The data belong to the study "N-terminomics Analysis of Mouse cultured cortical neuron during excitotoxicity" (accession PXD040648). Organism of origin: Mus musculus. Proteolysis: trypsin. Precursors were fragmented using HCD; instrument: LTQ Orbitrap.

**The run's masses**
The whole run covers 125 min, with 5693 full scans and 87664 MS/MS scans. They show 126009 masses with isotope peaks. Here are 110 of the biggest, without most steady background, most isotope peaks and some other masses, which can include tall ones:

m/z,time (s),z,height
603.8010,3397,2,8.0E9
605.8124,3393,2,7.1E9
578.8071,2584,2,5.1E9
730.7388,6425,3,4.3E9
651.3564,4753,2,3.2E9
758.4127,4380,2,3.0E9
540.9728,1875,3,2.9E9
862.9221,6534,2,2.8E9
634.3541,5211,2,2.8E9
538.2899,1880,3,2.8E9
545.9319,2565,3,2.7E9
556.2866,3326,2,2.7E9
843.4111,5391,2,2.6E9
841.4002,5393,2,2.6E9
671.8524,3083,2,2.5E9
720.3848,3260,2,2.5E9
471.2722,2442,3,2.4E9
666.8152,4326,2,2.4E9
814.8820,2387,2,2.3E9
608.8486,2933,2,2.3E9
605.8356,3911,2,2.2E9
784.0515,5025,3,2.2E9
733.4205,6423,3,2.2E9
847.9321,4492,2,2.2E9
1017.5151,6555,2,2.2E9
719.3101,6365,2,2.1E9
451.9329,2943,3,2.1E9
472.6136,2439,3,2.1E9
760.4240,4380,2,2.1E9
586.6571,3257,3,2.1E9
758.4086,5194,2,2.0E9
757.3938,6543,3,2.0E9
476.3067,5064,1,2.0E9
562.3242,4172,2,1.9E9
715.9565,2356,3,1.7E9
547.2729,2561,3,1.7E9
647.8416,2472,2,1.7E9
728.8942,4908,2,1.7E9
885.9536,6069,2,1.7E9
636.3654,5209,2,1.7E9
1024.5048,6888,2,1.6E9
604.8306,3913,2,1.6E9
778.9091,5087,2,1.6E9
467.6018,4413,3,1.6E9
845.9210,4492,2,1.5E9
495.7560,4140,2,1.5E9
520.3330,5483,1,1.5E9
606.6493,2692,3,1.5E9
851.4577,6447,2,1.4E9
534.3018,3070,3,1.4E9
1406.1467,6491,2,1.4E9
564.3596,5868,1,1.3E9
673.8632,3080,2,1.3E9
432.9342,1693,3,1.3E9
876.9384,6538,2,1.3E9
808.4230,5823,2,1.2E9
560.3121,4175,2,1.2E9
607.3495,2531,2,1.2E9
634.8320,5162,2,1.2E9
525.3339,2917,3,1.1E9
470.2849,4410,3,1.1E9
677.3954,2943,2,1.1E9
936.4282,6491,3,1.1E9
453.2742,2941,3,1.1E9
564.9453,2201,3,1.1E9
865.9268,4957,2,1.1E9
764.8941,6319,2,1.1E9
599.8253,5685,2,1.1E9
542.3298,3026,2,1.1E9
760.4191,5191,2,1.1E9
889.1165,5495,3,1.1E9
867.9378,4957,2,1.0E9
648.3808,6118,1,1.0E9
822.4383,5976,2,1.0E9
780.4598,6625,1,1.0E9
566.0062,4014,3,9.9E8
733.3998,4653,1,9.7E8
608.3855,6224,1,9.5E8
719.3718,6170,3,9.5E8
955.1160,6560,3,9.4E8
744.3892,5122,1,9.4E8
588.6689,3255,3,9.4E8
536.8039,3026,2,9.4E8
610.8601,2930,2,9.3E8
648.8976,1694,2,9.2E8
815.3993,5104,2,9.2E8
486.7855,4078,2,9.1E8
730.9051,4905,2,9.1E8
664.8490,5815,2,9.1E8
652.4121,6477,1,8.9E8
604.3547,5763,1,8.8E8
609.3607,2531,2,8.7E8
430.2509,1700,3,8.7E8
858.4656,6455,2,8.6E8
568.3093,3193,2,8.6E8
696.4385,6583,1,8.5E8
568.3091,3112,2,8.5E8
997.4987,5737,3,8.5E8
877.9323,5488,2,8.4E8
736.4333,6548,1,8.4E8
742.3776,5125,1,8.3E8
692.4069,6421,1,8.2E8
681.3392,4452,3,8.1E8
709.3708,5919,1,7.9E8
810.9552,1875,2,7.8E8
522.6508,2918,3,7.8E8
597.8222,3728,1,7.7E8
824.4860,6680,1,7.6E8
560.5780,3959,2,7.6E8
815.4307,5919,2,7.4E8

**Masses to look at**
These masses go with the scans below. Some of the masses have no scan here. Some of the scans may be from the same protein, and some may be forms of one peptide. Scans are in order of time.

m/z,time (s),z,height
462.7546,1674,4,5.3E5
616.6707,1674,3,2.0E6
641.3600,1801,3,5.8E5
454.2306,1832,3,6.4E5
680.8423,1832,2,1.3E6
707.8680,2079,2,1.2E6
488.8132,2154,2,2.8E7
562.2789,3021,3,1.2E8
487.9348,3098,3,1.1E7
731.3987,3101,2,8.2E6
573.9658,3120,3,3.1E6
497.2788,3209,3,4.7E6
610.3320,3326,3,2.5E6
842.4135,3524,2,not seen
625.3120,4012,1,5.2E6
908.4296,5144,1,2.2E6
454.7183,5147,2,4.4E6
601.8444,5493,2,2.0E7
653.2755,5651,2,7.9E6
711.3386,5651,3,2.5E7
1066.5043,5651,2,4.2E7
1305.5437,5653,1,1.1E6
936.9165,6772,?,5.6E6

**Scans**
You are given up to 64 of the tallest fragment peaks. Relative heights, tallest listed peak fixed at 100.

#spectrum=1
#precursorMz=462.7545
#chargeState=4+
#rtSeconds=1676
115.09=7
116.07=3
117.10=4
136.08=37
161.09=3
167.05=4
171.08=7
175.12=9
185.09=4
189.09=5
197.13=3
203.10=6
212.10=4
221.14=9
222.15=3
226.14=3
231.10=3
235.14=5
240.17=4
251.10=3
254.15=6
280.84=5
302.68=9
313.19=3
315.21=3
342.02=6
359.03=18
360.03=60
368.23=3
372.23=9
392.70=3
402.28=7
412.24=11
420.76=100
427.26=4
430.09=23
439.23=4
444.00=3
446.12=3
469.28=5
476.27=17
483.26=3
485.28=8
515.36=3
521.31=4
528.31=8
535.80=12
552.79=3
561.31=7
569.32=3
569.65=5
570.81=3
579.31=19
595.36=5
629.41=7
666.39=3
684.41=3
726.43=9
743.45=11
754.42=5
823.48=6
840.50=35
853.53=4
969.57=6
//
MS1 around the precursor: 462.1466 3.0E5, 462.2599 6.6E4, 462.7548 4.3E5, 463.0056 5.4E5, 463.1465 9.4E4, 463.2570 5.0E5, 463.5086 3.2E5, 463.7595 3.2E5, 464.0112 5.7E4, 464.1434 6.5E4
Interpretation: (+28.03)-NK(+28.03)QTYSTEPNNLK(+28.03)AR (0.90)
Fragment annotation:
m/z 420.76: y7 2+
m/z 136.08: immonium Y
m/z 840.50: y7
m/z 579.31: y10 2+
m/z 476.27: y8-H2O 2+
m/z 535.80: y9 2+
m/z 743.45: y6
m/z 412.24: y7-NH3 2+
m/z 175.12: y1
m/z 372.23: y6 2+
m/z 726.43: y6-NH3
m/z 485.28: y8 2+
m/z 528.31: b4
m/z 171.08: internal ST-H2O
m/z 115.09: a1
m/z 629.41: y5
m/z 402.28: y3
m/z 969.57: y8
m/z 203.10: internal TE-CO
m/z 823.48: y7-NH3
m/z 280.84: y7 3+
m/z 595.36: internal PNNLK(+28.03)
m/z 189.09: internal ST
m/z 427.26: b3
m/z 212.10: internal PN
m/z 439.23: internal PNNL
m/z 569.32: y14 3+
m/z 231.10: internal TE
m/z 570.81: y10-NH3 2+
m/z 315.21: y5 2+
m/z 515.36: y4
m/z 666.39: internal PNNLK(+28.03)A
m/z 251.10: internal YS
m/z 161.09: internal ST-CO

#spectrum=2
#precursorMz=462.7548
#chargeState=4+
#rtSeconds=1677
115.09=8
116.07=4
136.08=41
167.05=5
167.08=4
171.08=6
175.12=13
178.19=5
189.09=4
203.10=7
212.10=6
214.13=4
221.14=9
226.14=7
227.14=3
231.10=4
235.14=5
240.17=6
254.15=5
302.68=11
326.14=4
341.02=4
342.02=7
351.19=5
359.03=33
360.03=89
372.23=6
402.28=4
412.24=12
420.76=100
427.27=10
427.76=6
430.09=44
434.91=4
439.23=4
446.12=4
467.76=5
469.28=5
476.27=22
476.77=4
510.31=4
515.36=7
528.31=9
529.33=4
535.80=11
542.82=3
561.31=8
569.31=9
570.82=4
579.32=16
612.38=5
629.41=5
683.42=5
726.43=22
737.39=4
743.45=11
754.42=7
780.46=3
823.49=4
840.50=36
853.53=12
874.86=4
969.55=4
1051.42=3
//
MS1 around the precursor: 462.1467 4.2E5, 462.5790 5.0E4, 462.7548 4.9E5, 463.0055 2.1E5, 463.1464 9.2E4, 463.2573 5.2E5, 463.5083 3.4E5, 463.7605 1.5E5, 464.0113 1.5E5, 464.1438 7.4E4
The same precursor as scan 1 and at about the same time. Shared peaks include scan 1's y6, y6 2+, y7, y7 2+, y8, y9 2+, y10 2+ and y14 3+.
Interpretation: (+28.03)-NK(+28.03)QTYSTEPNNLK(+28.03)AR (0.90)
Fragment annotation:
m/z 420.76: y7 2+
m/z 136.08: immonium Y
m/z 840.50: y7
m/z 726.43: y6-NH3
m/z 476.27: y8-H2O 2+
m/z 579.32: y10 2+
m/z 175.12: y1
m/z 412.24: y7-NH3 2+
m/z 535.80: y9 2+
m/z 743.45: y6
m/z 427.27: b3
m/z 569.31: y14 3+
m/z 528.31: b4
m/z 115.09: a1
m/z 203.10: internal TE-CO
m/z 515.36: y4
m/z 372.23: y6 2+
m/z 212.10: internal PN
m/z 171.08: internal ST-H2O
m/z 629.41: y5
m/z 612.38: y5-NH3
m/z 189.09: internal ST
m/z 214.13: b3 2+
m/z 823.49: y7-NH3
m/z 439.23: internal PNNL
m/z 402.28: y3
m/z 969.55: y8
m/z 231.10: internal TE
m/z 326.14: internal PNN
m/z 510.31: b4-H2O
m/z 476.77: y8-NH3 2+

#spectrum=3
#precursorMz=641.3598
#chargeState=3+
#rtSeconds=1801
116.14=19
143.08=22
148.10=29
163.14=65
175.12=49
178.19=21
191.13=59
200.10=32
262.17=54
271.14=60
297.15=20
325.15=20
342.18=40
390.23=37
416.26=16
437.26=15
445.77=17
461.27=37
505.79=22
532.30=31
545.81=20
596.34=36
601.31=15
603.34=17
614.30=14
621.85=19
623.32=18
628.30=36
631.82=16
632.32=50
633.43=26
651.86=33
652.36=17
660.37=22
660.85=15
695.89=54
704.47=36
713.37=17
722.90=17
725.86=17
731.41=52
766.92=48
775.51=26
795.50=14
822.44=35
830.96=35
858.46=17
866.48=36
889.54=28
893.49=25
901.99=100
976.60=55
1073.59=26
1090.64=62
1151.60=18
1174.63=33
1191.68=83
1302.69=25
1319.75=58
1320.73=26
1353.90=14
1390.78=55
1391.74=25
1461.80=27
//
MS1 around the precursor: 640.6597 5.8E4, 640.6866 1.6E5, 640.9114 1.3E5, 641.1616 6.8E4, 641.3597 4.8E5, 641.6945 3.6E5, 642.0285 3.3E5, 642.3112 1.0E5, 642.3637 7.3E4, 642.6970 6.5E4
Interpretation: (+32.06)-SAAQAAAQTNSNAAGK(+32.06)QLR (0.90)
Fragment annotation:
m/z 901.99: y18 2+
m/z 1191.68: y11
m/z 163.14: a2
m/z 1090.64: y10
m/z 271.14: internal AAQ
m/z 191.13: b2
m/z 1319.75: y12
m/z 1390.78: y13
m/z 976.60: y9
m/z 695.89: y13 2+
m/z 262.17: b3
m/z 731.41: b8
m/z 175.12: y1
m/z 766.92: y15 2+
m/z 342.18: internal AAQA
m/z 461.27: b5
m/z 390.23: b4
m/z 596.34: y11 2+
m/z 704.47: y6
m/z 866.48: y17 2+
m/z 822.44: y16-NH3 2+
m/z 830.96: y16 2+
m/z 1174.63: y11-NH3
m/z 651.86: y12-NH3 2+
m/z 200.10: internal AQ
m/z 532.30: b6
m/z 889.54: y8
m/z 1461.80: y14
m/z 775.51: y7
m/z 1073.59: y10-NH3
m/z 633.43: y5
m/z 1302.69: y12-NH3
m/z 893.49: y18-NH3 2+
m/z 143.08: internal AA
m/z 660.37: y12 2+
m/z 545.81: y10 2+
m/z 722.90: y14-NH3 2+
m/z 603.34: b7
m/z 416.26: y3

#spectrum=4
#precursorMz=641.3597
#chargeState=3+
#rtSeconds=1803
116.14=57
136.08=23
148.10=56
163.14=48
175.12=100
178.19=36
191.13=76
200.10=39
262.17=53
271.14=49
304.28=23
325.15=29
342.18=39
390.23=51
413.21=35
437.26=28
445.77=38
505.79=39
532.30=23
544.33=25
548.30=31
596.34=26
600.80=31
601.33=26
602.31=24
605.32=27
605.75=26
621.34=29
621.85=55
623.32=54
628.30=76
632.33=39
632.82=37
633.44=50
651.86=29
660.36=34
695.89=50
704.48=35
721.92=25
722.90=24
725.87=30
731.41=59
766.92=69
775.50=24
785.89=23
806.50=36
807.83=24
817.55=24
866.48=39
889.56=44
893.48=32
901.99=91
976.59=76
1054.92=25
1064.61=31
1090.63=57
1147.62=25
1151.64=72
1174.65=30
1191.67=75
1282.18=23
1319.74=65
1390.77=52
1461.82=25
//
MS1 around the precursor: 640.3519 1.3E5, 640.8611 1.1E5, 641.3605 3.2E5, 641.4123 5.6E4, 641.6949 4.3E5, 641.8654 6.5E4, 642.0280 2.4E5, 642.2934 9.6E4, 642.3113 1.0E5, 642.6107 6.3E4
The same precursor as scan 3 and at about the same time. Shared peaks include that scan's y12, y12 2+, y13, y13 2+, y14, y15 2+, y17 2+ and y18 2+.
Interpretation: (+32.06)-SAAQAAAQTNSNAAGK(+32.06)QLR (0.90)
Fragment annotation:
m/z 175.12: y1
m/z 901.99: y18 2+
m/z 191.13: b2
m/z 976.59: y9
m/z 1191.67: y11
m/z 766.92: y15 2+
m/z 1319.74: y12
m/z 731.41: b8
m/z 1090.63: y10
m/z 262.17: b3
m/z 1390.77: y13
m/z 390.23: b4
m/z 633.44: y5
m/z 695.89: y13 2+
m/z 271.14: internal AAQ
m/z 163.14: a2
m/z 889.56: y8
m/z 342.18: internal AAQA
m/z 866.48: y17 2+
m/z 200.10: internal AQ
m/z 704.48: y6
m/z 660.36: y12 2+
m/z 893.48: y18-NH3 2+
m/z 1174.65: y11-NH3
m/z 651.86: y12-NH3 2+
m/z 596.34: y11 2+
m/z 1461.82: y14
m/z 775.50: y7
m/z 722.90: y14-NH3 2+
m/z 532.30: b6

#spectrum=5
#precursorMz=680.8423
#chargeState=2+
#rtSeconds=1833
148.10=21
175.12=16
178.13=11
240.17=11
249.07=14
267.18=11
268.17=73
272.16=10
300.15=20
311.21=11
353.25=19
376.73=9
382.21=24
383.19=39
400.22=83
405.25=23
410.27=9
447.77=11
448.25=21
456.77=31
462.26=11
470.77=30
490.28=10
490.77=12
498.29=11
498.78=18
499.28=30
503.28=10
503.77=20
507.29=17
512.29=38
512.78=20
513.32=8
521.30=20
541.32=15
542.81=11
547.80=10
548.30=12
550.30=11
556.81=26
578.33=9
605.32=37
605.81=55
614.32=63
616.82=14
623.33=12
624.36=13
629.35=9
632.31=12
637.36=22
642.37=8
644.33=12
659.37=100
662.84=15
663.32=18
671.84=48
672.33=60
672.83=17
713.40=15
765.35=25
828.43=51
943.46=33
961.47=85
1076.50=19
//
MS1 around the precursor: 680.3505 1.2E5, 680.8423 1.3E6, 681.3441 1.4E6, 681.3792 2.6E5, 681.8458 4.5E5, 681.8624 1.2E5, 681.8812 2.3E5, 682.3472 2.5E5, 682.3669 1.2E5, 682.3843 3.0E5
Interpretation: QK(+28.03)DPVK(+28.03)GMTADD (0.90)
Fragment annotation:
m/z 961.47: y9
m/z 400.22: b3
m/z 268.17: b2-NH3
m/z 614.32: b11 2+
m/z 672.33: prec-NH3 2+
m/z 605.81: b11-NH3 2+
m/z 671.84: prec-H2O 2+
m/z 383.19: b3-NH3
m/z 512.29: b9-H2O 2+
m/z 605.32: b11-H2O 2+
m/z 943.46: y9-H2O
m/z 470.77: b8 2+
m/z 556.81: b10 2+
m/z 765.35: y7
m/z 382.21: b3-H2O
m/z 405.25: b7 2+
m/z 512.78: b9-NH3 2+
m/z 521.30: b9 2+
m/z 1076.50: y10
m/z 353.25: internal PVK(+28.03)
m/z 541.32: internal PVK(+28.03)GM
m/z 249.07: y2
m/z 616.82: y11 2+
m/z 548.30: b10-NH3 2+
m/z 462.26: b8-NH3 2+
m/z 267.18: b2-H2O
m/z 547.80: b10-H2O 2+
m/z 272.16: internal K(+28.03)D
m/z 410.27: internal PVK(+28.03)G
m/z 578.33: b5-H2O
m/z 376.73: b6 2+
m/z 642.37: internal PVK(+28.03)GMT

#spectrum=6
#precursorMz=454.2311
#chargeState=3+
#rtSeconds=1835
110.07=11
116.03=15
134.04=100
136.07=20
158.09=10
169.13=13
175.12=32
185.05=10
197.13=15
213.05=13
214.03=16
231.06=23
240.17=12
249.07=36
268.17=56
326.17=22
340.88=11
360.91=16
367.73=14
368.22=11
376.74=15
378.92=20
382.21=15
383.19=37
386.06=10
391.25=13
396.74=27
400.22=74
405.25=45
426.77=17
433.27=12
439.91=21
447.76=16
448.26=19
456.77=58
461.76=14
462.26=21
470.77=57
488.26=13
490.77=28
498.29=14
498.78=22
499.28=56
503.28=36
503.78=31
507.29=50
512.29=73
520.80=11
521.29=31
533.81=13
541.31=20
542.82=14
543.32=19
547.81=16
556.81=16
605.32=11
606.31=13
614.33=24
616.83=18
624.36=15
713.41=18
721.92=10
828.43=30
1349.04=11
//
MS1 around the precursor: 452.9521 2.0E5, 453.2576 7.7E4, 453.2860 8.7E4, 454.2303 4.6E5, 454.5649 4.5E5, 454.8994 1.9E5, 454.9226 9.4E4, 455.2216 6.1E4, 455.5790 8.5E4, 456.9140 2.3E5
The same neutral mass as scan 5, in a different charge state and at about the same time. Recurring here: that scan's b3, b6 2+, b7 2+, b8 2+, b9 2+, b10 2+, b11 2+ and y2.
Interpretation: QK(+28.03)DPVK(+28.03)GMTADD (0.90)
Fragment annotation:
m/z 134.04: y1
m/z 400.22: b3
m/z 512.29: b9-H2O 2+
m/z 470.77: b8 2+
m/z 268.17: b2-NH3
m/z 405.25: b7 2+
m/z 383.19: b3-NH3
m/z 249.07: y2
m/z 521.29: b9 2+
m/z 396.74: b7-NH3 2+
m/z 614.33: b11 2+
m/z 231.06: y2-H2O
m/z 462.26: b8-NH3 2+
m/z 541.31: internal PVK(+28.03)GM
m/z 547.81: b10-H2O 2+
m/z 556.81: b10 2+
m/z 382.21: b3-H2O
m/z 376.74: b6 2+
m/z 197.13: internal PV
m/z 116.03: y1-H2O
m/z 461.76: b8-H2O 2+
m/z 367.73: b6-H2O 2+
m/z 169.13: internal PV-CO
m/z 368.22: b6-NH3 2+
m/z 605.32: b11-H2O 2+

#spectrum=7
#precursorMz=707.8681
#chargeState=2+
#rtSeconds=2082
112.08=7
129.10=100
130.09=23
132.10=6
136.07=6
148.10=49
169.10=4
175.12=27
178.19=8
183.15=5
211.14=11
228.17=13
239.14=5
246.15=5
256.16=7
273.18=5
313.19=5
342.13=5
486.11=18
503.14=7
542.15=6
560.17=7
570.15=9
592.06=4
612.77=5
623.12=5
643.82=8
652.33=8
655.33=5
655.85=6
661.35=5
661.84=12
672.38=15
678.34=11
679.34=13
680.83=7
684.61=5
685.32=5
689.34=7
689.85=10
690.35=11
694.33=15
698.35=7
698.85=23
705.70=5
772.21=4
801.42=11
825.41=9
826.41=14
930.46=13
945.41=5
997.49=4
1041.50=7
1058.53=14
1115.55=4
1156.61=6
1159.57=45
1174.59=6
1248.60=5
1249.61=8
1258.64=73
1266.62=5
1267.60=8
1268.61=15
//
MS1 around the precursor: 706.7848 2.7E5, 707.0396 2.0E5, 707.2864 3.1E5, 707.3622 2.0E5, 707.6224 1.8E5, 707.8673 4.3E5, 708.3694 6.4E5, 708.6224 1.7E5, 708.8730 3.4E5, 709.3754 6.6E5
Interpretation: (+28.03)-QVTQEEGQQLAR (0.90)
Fragment annotation:
m/z 129.10: a1
m/z 1258.64: y11
m/z 1159.57: y10
m/z 175.12: y1
m/z 698.85: prec-H2O 2+
m/z 672.38: y6
m/z 1058.53: y9
m/z 228.17: a2
m/z 930.46: y8
m/z 801.42: y7
m/z 256.16: b2
m/z 1041.50: y9-NH3
m/z 246.15: y2
m/z 313.19: internal QLA
m/z 239.14: b2-NH3

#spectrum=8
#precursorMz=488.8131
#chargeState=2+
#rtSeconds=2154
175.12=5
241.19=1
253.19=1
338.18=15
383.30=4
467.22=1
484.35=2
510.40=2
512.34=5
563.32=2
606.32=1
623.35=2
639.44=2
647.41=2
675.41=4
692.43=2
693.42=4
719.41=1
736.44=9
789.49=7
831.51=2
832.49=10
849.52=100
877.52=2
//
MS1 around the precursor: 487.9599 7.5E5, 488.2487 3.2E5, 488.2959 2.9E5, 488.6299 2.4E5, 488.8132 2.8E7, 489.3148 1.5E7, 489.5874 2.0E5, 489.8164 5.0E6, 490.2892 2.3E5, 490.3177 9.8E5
Interpretation: (+28.03)-VLLK(+28.03)EYR (0.85); else (+28.03)-VLIK(+28.03)EYR (0.05)
Fragment annotation, taking the likeliest candidate:
m/z 849.52: y6
m/z 338.18: y2
m/z 832.49: y6-NH3
m/z 736.44: y5
m/z 512.34: internal LLK(+28.03)E
m/z 175.12: y1
m/z 383.30: internal LLK(+28.03)
m/z 623.35: y4
m/z 639.44: b5
m/z 510.40: b4
m/z 831.51: y6-H2O
m/z 241.19: b2
m/z 606.32: y4-NH3
m/z 467.22: y3
m/z 719.41: y5-NH3

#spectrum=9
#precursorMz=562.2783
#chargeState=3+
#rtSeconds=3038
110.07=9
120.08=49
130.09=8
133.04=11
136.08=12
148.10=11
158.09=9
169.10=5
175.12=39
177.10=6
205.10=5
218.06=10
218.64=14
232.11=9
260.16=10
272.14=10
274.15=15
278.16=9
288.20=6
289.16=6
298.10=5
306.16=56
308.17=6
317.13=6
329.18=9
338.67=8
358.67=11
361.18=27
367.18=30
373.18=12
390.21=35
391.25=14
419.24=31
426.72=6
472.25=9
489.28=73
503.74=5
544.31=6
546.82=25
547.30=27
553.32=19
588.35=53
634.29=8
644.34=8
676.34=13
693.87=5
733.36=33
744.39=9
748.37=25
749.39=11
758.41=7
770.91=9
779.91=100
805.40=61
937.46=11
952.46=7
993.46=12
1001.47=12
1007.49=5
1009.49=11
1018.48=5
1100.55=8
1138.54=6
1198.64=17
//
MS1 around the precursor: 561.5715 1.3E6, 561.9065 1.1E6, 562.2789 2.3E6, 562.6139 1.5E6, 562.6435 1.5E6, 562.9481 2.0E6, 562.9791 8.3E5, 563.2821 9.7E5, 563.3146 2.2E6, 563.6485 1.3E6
Interpretation: unknown

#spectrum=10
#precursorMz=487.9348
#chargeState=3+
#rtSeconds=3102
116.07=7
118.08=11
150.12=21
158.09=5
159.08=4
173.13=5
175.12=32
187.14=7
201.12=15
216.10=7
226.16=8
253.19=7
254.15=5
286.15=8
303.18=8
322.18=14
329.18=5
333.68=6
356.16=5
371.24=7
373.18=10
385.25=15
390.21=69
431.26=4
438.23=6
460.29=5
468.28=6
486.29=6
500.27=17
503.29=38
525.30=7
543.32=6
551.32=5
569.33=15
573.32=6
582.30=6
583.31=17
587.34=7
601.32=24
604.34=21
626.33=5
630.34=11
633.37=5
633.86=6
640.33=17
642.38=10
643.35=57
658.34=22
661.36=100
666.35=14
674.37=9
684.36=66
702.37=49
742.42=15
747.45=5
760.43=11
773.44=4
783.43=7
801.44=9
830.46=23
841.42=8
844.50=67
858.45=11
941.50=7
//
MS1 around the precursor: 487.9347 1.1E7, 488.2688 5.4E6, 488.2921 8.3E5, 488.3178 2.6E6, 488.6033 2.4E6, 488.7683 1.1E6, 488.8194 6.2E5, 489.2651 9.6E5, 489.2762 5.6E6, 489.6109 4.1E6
Interpretation: DIK(+28.03)DTTVGTLSQR (0.85); else another sequence or form (0.15)
Fragment annotation:
m/z 661.36: y6
m/z 390.21: y3
m/z 684.36: b6-H2O
m/z 643.35: y6-H2O
m/z 702.37: b6
m/z 503.29: y4
m/z 175.12: y1
m/z 601.32: b5
m/z 830.46: a8
m/z 604.34: y5
m/z 500.27: b4
m/z 583.31: b5-H2O
m/z 385.25: b3
m/z 201.12: a2
m/z 742.42: y7-H2O
m/z 322.18: y6-H2O 2+
m/z 858.45: b8
m/z 760.43: y7
m/z 373.18: y3-NH3
m/z 674.37: a6
m/z 801.44: b7
m/z 303.18: y2
m/z 286.15: y2-NH3
m/z 216.10: internal SQ
m/z 783.43: b7-H2O
m/z 941.50: b9-H2O
m/z 573.32: a5
m/z 158.09: y1-NH3
m/z 773.44: a7
m/z 159.08: internal GT

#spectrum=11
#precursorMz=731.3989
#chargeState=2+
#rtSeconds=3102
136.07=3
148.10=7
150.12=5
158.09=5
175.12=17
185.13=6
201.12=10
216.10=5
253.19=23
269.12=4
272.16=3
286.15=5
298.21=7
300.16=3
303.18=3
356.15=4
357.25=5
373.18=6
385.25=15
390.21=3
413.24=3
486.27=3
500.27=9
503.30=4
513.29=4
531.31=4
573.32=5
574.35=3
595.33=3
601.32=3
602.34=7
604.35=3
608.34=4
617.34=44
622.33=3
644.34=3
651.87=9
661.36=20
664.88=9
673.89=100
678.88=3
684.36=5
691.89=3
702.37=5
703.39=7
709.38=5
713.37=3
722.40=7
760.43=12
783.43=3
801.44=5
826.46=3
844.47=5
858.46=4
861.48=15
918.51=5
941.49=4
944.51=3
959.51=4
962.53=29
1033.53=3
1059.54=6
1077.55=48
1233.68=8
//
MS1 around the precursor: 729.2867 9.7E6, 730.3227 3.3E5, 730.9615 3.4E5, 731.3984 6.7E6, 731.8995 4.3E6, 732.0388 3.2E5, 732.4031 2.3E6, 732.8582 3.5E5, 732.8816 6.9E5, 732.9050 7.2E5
Same neutral mass as scan 10, at another charge and at about the same time. Recurring here: scan 10's b8, y1, y2, y3, y4, y5, y6 and y7.
Interpretation: DIK(+28.03)DTTVGTLSQR (0.90)
Fragment annotation:
m/z 673.89: y12 2+
m/z 1077.55: y10
m/z 617.34: y11 2+
m/z 962.53: y9
m/z 661.36: y6
m/z 175.12: y1
m/z 385.25: b3
m/z 861.48: y8
m/z 760.43: y7
m/z 201.12: a2
m/z 500.27: b4
m/z 664.88: y12-H2O 2+
m/z 1233.68: y11
m/z 722.40: prec-H2O 2+
m/z 373.18: y3-NH3
m/z 1059.54: y10-H2O
m/z 684.36: b6-H2O
m/z 286.15: y2-NH3
m/z 573.32: a5
m/z 357.25: a3
m/z 801.44: b7
m/z 702.37: b6
m/z 158.09: y1-NH3
m/z 216.10: internal SQ
m/z 608.34: y11-H2O 2+
m/z 941.49: b9-H2O
m/z 858.46: b8
m/z 959.51: b9
m/z 503.30: y4
m/z 783.43: b7-H2O
m/z 390.21: y3
m/z 601.32: b5
m/z 604.35: y5
m/z 944.51: y9-H2O
m/z 644.34: b12 2+
m/z 272.16: internal K(+28.03)D
m/z 486.27: y4-NH3
m/z 303.18: y2

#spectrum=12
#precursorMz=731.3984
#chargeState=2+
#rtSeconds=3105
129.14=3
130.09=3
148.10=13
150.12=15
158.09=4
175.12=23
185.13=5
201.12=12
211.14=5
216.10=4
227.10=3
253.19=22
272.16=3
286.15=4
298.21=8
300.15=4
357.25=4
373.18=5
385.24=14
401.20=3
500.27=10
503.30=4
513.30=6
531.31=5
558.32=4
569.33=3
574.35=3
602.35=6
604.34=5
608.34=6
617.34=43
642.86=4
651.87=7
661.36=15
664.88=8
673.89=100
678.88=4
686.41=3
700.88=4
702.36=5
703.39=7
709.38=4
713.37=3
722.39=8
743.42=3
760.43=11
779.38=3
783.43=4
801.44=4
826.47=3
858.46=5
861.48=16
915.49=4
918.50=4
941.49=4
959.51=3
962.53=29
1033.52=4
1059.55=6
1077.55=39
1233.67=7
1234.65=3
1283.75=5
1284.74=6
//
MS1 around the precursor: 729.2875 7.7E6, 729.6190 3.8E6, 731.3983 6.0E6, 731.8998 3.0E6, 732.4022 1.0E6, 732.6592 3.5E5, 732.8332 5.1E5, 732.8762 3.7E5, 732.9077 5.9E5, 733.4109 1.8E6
The same neutral mass as scan 10, at another charge and at about the same time. Shared peaks include that scan's b4, b6, b7, b8, y1, y5, y6 and y7.
Interpretation: DIK(+28.03)DTTVGTLSQR (0.90)
Fragment annotation:
m/z 673.89: y12 2+
m/z 617.34: y11 2+
m/z 1077.55: y10
m/z 962.53: y9
m/z 175.12: y1
m/z 861.48: y8
m/z 661.36: y6
m/z 385.24: b3
m/z 201.12: a2
m/z 760.43: y7
m/z 500.27: b4
m/z 664.88: y12-H2O 2+
m/z 722.39: prec-H2O 2+
m/z 608.34: y11-H2O 2+
m/z 1059.55: y10-H2O
m/z 373.18: y3-NH3
m/z 858.46: b8
m/z 702.36: b6
m/z 604.34: y5
m/z 801.44: b7
m/z 216.10: internal SQ
m/z 286.15: y2-NH3
m/z 783.43: b7-H2O
m/z 158.09: y1-NH3
m/z 357.25: a3
m/z 941.49: b9-H2O
m/z 272.16: internal K(+28.03)D
m/z 959.51: b9

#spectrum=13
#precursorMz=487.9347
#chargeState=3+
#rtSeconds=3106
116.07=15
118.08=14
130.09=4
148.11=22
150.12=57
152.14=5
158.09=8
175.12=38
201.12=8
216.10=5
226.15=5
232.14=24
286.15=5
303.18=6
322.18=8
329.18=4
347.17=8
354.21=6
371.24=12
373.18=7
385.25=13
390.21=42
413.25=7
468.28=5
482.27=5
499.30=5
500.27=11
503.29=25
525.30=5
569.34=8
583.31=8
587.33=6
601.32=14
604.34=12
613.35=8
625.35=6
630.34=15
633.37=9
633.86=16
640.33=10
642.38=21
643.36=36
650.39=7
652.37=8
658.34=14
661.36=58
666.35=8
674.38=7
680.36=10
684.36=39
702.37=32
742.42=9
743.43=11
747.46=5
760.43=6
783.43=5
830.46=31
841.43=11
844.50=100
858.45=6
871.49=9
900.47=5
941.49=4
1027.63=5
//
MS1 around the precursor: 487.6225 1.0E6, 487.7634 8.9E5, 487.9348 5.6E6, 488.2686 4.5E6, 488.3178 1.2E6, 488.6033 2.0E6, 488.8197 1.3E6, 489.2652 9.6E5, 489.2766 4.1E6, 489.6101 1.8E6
Same neutral mass as scan 12, in a different charge state and at about the same time. Shared peaks include scan 12's b3, b4, b6, b8, y1, y5, y6 and y7.
Interpretation: DIK(+28.03)DTTVGTLSQR (0.85); else another sequence or form (0.15)
Fragment annotation:
m/z 661.36: y6
m/z 390.21: y3
m/z 684.36: b6-H2O
m/z 175.12: y1
m/z 643.36: y6-H2O
m/z 702.37: b6
m/z 503.29: y4
m/z 601.32: b5
m/z 385.25: b3
m/z 604.34: y5
m/z 500.27: b4
m/z 841.43: b8-NH3
m/z 742.42: y7-H2O
m/z 158.09: y1-NH3
m/z 583.31: b5-H2O
m/z 201.12: a2
m/z 322.18: y6-H2O 2+
m/z 373.18: y3-NH3
m/z 858.45: b8
m/z 760.43: y7
m/z 303.18: y2
m/z 286.15: y2-NH3
m/z 216.10: internal SQ
m/z 783.43: b7-H2O
m/z 941.49: b9-H2O

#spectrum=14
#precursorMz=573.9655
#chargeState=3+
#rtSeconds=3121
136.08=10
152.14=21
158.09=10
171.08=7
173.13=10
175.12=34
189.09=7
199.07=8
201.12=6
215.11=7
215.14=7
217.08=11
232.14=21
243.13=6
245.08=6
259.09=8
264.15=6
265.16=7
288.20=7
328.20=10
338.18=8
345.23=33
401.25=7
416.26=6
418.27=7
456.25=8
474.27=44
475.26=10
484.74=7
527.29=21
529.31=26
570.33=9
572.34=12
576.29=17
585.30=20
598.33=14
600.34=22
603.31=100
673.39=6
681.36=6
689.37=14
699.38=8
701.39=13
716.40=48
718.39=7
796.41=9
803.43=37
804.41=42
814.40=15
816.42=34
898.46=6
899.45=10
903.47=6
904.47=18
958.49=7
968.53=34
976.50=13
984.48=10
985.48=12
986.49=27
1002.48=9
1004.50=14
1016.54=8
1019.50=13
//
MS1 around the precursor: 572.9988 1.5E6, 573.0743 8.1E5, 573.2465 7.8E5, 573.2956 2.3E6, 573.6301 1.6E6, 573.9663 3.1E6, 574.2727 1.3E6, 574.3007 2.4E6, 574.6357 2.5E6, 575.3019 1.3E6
Interpretation: (+32.06)-AEDLERGTDATSAVPR (0.30); else another sequence or form (0.70)
Fragment annotation:
m/z 803.43: b7
m/z 175.12: y1
m/z 816.42: y8
m/z 529.31: y5
m/z 904.47: b8
m/z 1019.50: b9
m/z 701.39: y7
m/z 158.09: y1-NH3
m/z 899.45: y9-H2O
m/z 1002.48: b9-NH3
m/z 456.25: internal LERG
m/z 265.16: y5 2+

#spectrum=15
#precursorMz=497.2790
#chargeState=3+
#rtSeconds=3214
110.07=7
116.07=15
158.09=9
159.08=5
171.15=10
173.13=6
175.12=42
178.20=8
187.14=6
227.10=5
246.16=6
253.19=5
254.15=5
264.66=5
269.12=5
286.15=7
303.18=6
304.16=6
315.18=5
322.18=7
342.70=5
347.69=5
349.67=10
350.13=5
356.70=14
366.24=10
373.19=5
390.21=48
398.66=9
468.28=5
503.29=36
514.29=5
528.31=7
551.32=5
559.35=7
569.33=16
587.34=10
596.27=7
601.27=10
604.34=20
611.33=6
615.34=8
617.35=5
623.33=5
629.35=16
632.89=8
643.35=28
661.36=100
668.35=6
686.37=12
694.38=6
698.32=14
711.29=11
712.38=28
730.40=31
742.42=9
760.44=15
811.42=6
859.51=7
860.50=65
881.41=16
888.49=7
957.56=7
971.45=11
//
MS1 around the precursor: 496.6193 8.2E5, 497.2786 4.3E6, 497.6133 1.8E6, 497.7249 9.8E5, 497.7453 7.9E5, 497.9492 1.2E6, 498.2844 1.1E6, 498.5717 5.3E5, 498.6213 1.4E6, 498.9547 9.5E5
Compared with scan 11, this peptide measures about 28.03 Da heavier. Recurring here: that scan's y1, y2, y3, y4, y5, y6, y7 and y11 2+. Shifted by that mass: scan 11's b4 to 528.31, b5 to 629.35, b6 to 730.40.
Interpretation: (+28.03)-DIK(+28.03)DTTVGTLSQR (0.90)
Fragment annotation:
m/z 661.36: y6
m/z 390.21: y3
m/z 175.12: y1
m/z 503.29: y4
m/z 730.40: b6
m/z 712.38: b6-H2O
m/z 643.35: y6-H2O
m/z 604.34: y5
m/z 629.35: b5
m/z 116.07: a1
m/z 760.44: y7
m/z 356.70: b6-H2O 2+
m/z 742.42: y7-H2O
m/z 158.09: y1-NH3
m/z 286.15: y2-NH3
m/z 322.18: y6-H2O 2+
m/z 528.31: b4
m/z 303.18: y2
m/z 373.19: y3-NH3
m/z 264.66: b4 2+
m/z 617.35: y11 2+
m/z 159.08: internal GT
m/z 315.18: b5 2+

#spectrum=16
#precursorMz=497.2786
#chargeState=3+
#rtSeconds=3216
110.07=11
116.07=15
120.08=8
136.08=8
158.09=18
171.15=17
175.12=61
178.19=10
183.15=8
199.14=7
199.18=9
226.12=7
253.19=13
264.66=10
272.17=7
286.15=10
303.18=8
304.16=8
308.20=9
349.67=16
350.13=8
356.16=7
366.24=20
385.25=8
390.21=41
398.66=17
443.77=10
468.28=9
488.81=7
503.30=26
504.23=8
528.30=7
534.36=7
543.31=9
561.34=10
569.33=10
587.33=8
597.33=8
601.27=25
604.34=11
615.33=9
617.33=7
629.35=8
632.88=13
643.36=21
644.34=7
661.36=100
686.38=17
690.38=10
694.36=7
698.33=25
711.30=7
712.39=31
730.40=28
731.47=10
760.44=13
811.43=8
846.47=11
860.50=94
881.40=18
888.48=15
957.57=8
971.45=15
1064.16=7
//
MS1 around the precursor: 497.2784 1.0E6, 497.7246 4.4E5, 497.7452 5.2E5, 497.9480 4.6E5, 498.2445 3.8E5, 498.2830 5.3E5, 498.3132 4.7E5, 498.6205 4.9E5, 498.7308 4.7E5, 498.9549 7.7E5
Same precursor as scan 15 and at about the same time. The peaks in common include scan 15's y1, y2, y3, y4, y5, y6, y7 and y11 2+.
Interpretation: (+28.03)-DIK(+28.03)DTTVGTLSQR (0.90)
Fragment annotation:
m/z 661.36: y6
m/z 175.12: y1
m/z 390.21: y3
m/z 712.39: b6-H2O
m/z 730.40: b6
m/z 503.30: y4
m/z 643.36: y6-H2O
m/z 158.09: y1-NH3
m/z 116.07: a1
m/z 760.44: y7
m/z 604.34: y5
m/z 264.66: b4 2+
m/z 286.15: y2-NH3
m/z 303.18: y2
m/z 629.35: b5
m/z 617.33: y11 2+
m/z 528.30: b4
m/z 644.34: y6-NH3

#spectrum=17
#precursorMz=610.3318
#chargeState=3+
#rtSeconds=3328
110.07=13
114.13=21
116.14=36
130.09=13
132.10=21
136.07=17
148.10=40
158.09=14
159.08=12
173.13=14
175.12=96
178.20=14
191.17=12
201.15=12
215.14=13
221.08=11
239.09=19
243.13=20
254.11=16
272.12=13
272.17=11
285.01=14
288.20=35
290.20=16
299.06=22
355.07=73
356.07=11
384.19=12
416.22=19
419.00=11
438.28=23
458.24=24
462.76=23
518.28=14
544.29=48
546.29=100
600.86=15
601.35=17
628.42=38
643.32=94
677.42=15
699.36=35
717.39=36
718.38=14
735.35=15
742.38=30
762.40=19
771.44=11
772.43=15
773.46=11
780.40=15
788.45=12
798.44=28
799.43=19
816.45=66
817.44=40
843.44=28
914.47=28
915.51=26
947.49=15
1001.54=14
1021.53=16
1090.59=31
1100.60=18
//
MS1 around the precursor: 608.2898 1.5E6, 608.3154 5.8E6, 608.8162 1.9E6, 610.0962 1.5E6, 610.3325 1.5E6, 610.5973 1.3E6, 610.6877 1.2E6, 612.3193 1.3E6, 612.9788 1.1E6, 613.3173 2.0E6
Interpretation: unknown

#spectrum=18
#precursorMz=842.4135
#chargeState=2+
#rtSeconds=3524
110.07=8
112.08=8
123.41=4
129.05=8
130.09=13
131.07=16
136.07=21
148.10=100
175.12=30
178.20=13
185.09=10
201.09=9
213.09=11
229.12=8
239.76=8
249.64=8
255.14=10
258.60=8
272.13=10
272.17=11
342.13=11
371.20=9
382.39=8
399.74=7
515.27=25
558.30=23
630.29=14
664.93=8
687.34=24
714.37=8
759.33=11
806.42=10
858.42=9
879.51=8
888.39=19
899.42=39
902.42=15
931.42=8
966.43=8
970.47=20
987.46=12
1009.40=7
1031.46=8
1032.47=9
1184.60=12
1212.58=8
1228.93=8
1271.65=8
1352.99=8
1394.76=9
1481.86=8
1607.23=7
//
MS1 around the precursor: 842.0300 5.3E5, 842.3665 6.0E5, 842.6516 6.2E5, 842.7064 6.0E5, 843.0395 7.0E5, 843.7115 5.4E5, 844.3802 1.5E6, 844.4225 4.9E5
Interpretation: EAAVETLAPDEPATNR (0.99)
Fragment annotation:
m/z 899.42: y8
m/z 175.12: y1
m/z 687.34: y6
m/z 558.30: y5
m/z 970.47: y9
m/z 1184.60: y11
m/z 272.13: b3
m/z 201.09: b2
m/z 371.20: b4
m/z 714.37: b7

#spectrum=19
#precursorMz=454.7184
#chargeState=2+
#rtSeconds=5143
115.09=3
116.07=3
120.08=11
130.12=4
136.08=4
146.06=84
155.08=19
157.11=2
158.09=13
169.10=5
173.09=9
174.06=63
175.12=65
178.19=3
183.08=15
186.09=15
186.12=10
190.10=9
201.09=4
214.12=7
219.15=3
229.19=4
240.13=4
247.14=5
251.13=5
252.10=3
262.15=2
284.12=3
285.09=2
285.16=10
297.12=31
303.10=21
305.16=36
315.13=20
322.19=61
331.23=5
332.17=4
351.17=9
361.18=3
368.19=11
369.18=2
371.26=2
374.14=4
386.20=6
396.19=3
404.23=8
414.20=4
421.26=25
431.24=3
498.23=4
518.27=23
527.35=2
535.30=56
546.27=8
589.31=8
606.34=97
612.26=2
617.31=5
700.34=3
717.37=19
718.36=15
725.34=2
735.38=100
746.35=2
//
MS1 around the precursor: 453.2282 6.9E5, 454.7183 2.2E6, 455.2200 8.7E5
Interpretation: (+42.01)-MEANVFR (0.99)
Fragment annotation:
m/z 735.38: y6
m/z 606.34: y5
m/z 146.06: a1
m/z 175.12: y1
m/z 174.06: b1
m/z 322.19: y2
m/z 535.30: y4
m/z 305.16: y2-NH3
m/z 297.12: internal EAN-H2O
m/z 421.26: y3
m/z 518.27: y4-NH3
m/z 303.10: b2
m/z 315.13: internal EAN
m/z 717.37: y6-H2O
m/z 186.09: internal AN
m/z 718.36: y6-NH3
m/z 183.08: internal EA-H2O
m/z 158.09: y1-NH3
m/z 120.08: immonium F
m/z 368.19: y6 2+
m/z 285.16: internal ANV
m/z 186.12: internal NV-CO
m/z 173.09: internal EA-CO
m/z 589.31: y5-NH3
m/z 404.23: y3-NH3
m/z 214.12: internal NV
m/z 247.14: internal VF
m/z 201.09: internal EA
m/z 374.14: b3
m/z 219.15: internal VF-CO
m/z 285.09: b2-H2O
m/z 157.11: y1-H2O

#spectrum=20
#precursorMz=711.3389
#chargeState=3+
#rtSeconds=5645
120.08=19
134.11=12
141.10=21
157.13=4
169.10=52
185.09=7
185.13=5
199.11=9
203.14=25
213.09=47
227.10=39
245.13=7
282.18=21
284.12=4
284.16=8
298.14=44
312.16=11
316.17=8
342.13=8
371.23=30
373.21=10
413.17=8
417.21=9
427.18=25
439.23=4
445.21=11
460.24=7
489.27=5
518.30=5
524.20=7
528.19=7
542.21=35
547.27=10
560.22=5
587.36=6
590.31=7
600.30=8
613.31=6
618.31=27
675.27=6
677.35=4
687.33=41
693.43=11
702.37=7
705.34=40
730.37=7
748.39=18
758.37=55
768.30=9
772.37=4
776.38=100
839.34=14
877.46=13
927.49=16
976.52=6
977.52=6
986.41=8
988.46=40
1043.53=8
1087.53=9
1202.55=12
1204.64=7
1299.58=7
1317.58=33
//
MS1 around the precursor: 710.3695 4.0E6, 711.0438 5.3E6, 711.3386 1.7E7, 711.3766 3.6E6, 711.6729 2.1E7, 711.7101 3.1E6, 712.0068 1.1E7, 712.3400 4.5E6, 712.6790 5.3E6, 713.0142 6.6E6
Interpretation: TDK(+28.03)SSASAPDVDDPEAFPALA (0.85); else another sequence or form (0.15)
Fragment annotation:
m/z 776.38: b8
m/z 758.37: b8-H2O
m/z 169.10: internal AP
m/z 213.09: internal PD
m/z 298.14: internal PEA
m/z 687.33: b7-H2O
m/z 988.46: b10
m/z 705.34: b7
m/z 227.10: internal PE
m/z 542.21: internal PDVDD
m/z 1317.58: b13
m/z 371.23: y4
m/z 618.31: b6
m/z 427.18: internal PDVD
m/z 203.14: y2
m/z 282.18: internal PAL
m/z 141.10: internal AP-CO
m/z 120.08: immonium F
m/z 748.39: a8
m/z 1202.55: b12
m/z 312.16: internal PDV
m/z 445.21: internal PEAF
m/z 547.27: b5
m/z 373.21: b3
m/z 199.11: internal PE-CO
m/z 1087.53: b11
m/z 316.17: internal AFP
m/z 413.17: internal DPEA
m/z 342.13: internal DPE
m/z 600.30: b6-H2O
m/z 590.31: a6
m/z 1299.58: b13-H2O
m/z 245.13: internal FP
m/z 185.09: internal PD-CO
m/z 460.24: b4
m/z 518.30: y5
m/z 185.13: y2-H2O
m/z 284.12: internal APD
m/z 677.35: a7

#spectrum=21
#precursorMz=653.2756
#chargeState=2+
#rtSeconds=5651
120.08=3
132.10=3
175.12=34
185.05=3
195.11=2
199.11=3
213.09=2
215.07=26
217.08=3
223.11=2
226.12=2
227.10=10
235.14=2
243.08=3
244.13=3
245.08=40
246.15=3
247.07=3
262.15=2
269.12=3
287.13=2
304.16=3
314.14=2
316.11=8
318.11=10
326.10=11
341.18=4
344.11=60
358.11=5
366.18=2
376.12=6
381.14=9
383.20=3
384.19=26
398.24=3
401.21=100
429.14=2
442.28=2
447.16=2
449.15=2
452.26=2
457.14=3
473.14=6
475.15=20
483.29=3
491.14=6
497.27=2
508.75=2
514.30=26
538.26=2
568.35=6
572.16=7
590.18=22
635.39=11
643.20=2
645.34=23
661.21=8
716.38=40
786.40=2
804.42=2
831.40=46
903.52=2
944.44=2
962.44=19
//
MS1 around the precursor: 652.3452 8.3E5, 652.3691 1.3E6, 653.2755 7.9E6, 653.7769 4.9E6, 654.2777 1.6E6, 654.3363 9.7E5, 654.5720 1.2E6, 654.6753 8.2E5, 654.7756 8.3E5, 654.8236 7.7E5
Interpretation: (+42.01)-GDEMDAMIPER (0.99)
Fragment annotation:
m/z 401.21: y3
m/z 344.11: b3
m/z 831.40: y7
m/z 245.08: internal DE
m/z 716.38: y6
m/z 175.12: y1
m/z 514.30: y4
m/z 215.07: b2
m/z 384.19: y3-NH3
m/z 645.34: y5
m/z 590.18: b5
m/z 475.15: b4
m/z 962.44: y8
m/z 326.10: b3-H2O
m/z 318.11: internal MDA
m/z 227.10: internal PE
m/z 661.21: b6
m/z 316.11: a3
m/z 572.16: b5-H2O
m/z 491.14: internal DEMD
m/z 376.12: internal DEM
m/z 358.11: internal DEM-H2O
m/z 217.08: internal DE-CO
m/z 457.14: b4-H2O
m/z 199.11: internal PE-CO
m/z 304.16: y2
m/z 383.20: y3-H2O
m/z 247.07: internal MD
m/z 497.27: y4-NH3
m/z 287.13: y2-NH3
m/z 447.16: a4
m/z 944.44: y8-H2O
m/z 449.15: internal MDAM
m/z 643.20: b6-H2O

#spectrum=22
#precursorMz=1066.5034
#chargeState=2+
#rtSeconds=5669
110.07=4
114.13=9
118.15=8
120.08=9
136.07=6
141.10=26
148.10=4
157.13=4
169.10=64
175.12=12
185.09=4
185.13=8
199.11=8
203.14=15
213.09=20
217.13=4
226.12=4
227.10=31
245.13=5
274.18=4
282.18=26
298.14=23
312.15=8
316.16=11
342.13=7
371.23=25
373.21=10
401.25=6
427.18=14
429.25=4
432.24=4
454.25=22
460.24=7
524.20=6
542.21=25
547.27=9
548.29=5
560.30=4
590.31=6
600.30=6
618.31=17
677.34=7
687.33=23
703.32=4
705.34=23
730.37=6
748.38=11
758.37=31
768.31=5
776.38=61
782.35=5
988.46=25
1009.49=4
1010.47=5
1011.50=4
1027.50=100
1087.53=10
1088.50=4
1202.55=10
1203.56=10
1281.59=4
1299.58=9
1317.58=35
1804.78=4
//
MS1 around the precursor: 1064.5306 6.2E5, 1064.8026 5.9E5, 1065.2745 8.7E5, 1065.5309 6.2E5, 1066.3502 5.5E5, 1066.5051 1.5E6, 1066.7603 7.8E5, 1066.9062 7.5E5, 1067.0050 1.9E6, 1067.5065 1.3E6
The same neutral mass as scan 20, in a different charge state and at about the same time. Recurring here: that scan's b7, b8, b10, b11, b12, b13, y2 and y4.
Interpretation: TDK(+28.03)SSASAPDVDDPEAFPALA (0.80); else another sequence or form (0.20)
Fragment annotation:
m/z 776.38: b8
m/z 1317.58: b13
m/z 758.37: b8-H2O
m/z 282.18: internal PAL
m/z 371.23: y4
m/z 988.46: b10
m/z 542.21: internal PDVDD
m/z 298.14: internal PEA
m/z 687.33: b7-H2O
m/z 705.34: b7
m/z 618.31: b6
m/z 203.14: y2
m/z 427.18: internal PDVD
m/z 748.38: a8
m/z 373.21: b3
m/z 1087.53: b11
m/z 1203.56: b12 M+1
m/z 1202.55: b12
m/z 120.08: immonium F
m/z 1299.58: b13-H2O
m/z 547.27: b5
m/z 312.15: internal PDV
m/z 185.13: y2-H2O
m/z 677.34: a7
m/z 460.24: b4
m/z 342.13: internal DPE
m/z 590.31: a6
m/z 600.30: b6-H2O
m/z 429.25: internal FPAL
m/z 274.18: y3

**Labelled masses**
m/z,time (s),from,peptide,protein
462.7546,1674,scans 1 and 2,(+28.03)-NK(+28.03)QTYSTEPNNLK(+28.03)AR,Rpl28
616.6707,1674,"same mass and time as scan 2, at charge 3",(+28.03)-NK(+28.03)QTYSTEPNNLK(+28.03)AR,Rpl28
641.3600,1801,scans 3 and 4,(+32.06)-SAAQAAAQTNSNAAGK(+32.06)QLR,Serbp1
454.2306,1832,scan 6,QK(+28.03)DPVK(+28.03)GMTADD,Pitpna
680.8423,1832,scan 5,QK(+28.03)DPVK(+28.03)GMTADD,Pitpna
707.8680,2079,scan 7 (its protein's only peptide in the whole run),(+28.03)-QVTQEEGQQLAR,Rras2 (rests on one peptide)
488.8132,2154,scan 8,(+28.03)-VLLK(+28.03)EYR,Pitpna
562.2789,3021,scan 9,unknown,-
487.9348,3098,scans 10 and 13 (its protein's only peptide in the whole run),DIK(+28.03)DTTVGTLSQR,Psmd7 (rests on one peptide)
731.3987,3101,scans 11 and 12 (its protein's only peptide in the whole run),DIK(+28.03)DTTVGTLSQR,Psmd7 (rests on one peptide)
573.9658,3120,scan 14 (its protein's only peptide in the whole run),(+32.06)-AEDLERGTDATSAVPR (only a guess),"Acsbg2, if the peptide is right (rests on one peptide)"
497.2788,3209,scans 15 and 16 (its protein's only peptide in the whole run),(+28.03)-DIK(+28.03)DTTVGTLSQR,Psmd7 (rests on one peptide)
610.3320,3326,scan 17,unknown,-
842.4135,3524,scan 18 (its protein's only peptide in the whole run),EAAVETLAPDEPATNR,Tusc1 (rests on one peptide)
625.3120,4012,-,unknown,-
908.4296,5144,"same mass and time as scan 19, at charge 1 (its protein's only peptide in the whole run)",(+42.01)-MEANVFR,Actr5 (rests on one peptide)
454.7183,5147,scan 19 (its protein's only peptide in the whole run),(+42.01)-MEANVFR,Actr5 (rests on one peptide)
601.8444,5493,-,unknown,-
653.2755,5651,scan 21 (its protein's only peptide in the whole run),(+42.01)-GDEMDAMIPER,Nup214 (rests on one peptide)
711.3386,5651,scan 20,TDK(+28.03)SSASAPDVDDPEAFPALA,Serbp1
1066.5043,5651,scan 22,TDK(+28.03)SSASAPDVDDPEAFPALA (uncertain),"Serbp1, if the peptide is right"
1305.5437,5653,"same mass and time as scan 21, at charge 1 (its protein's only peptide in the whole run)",(+42.01)-GDEMDAMIPER,Nup214 (rests on one peptide)
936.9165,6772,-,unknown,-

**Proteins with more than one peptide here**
- Scans 3, 4 and 20: 2 peptides of SERPINE1 mRNA-binding protein 1 (Serbp1, Q9CY58). These scans cover residues 53-71 and 387-407 of its 407 residues. Scan 22 may belong here too.
- Scans 5, 6 and 8: 2 peptides of Phosphatidylinositol transfer protein alpha isoform (Pitpna, P53810). These scans cover residues 2-8 and 260-271 of its 271 residues.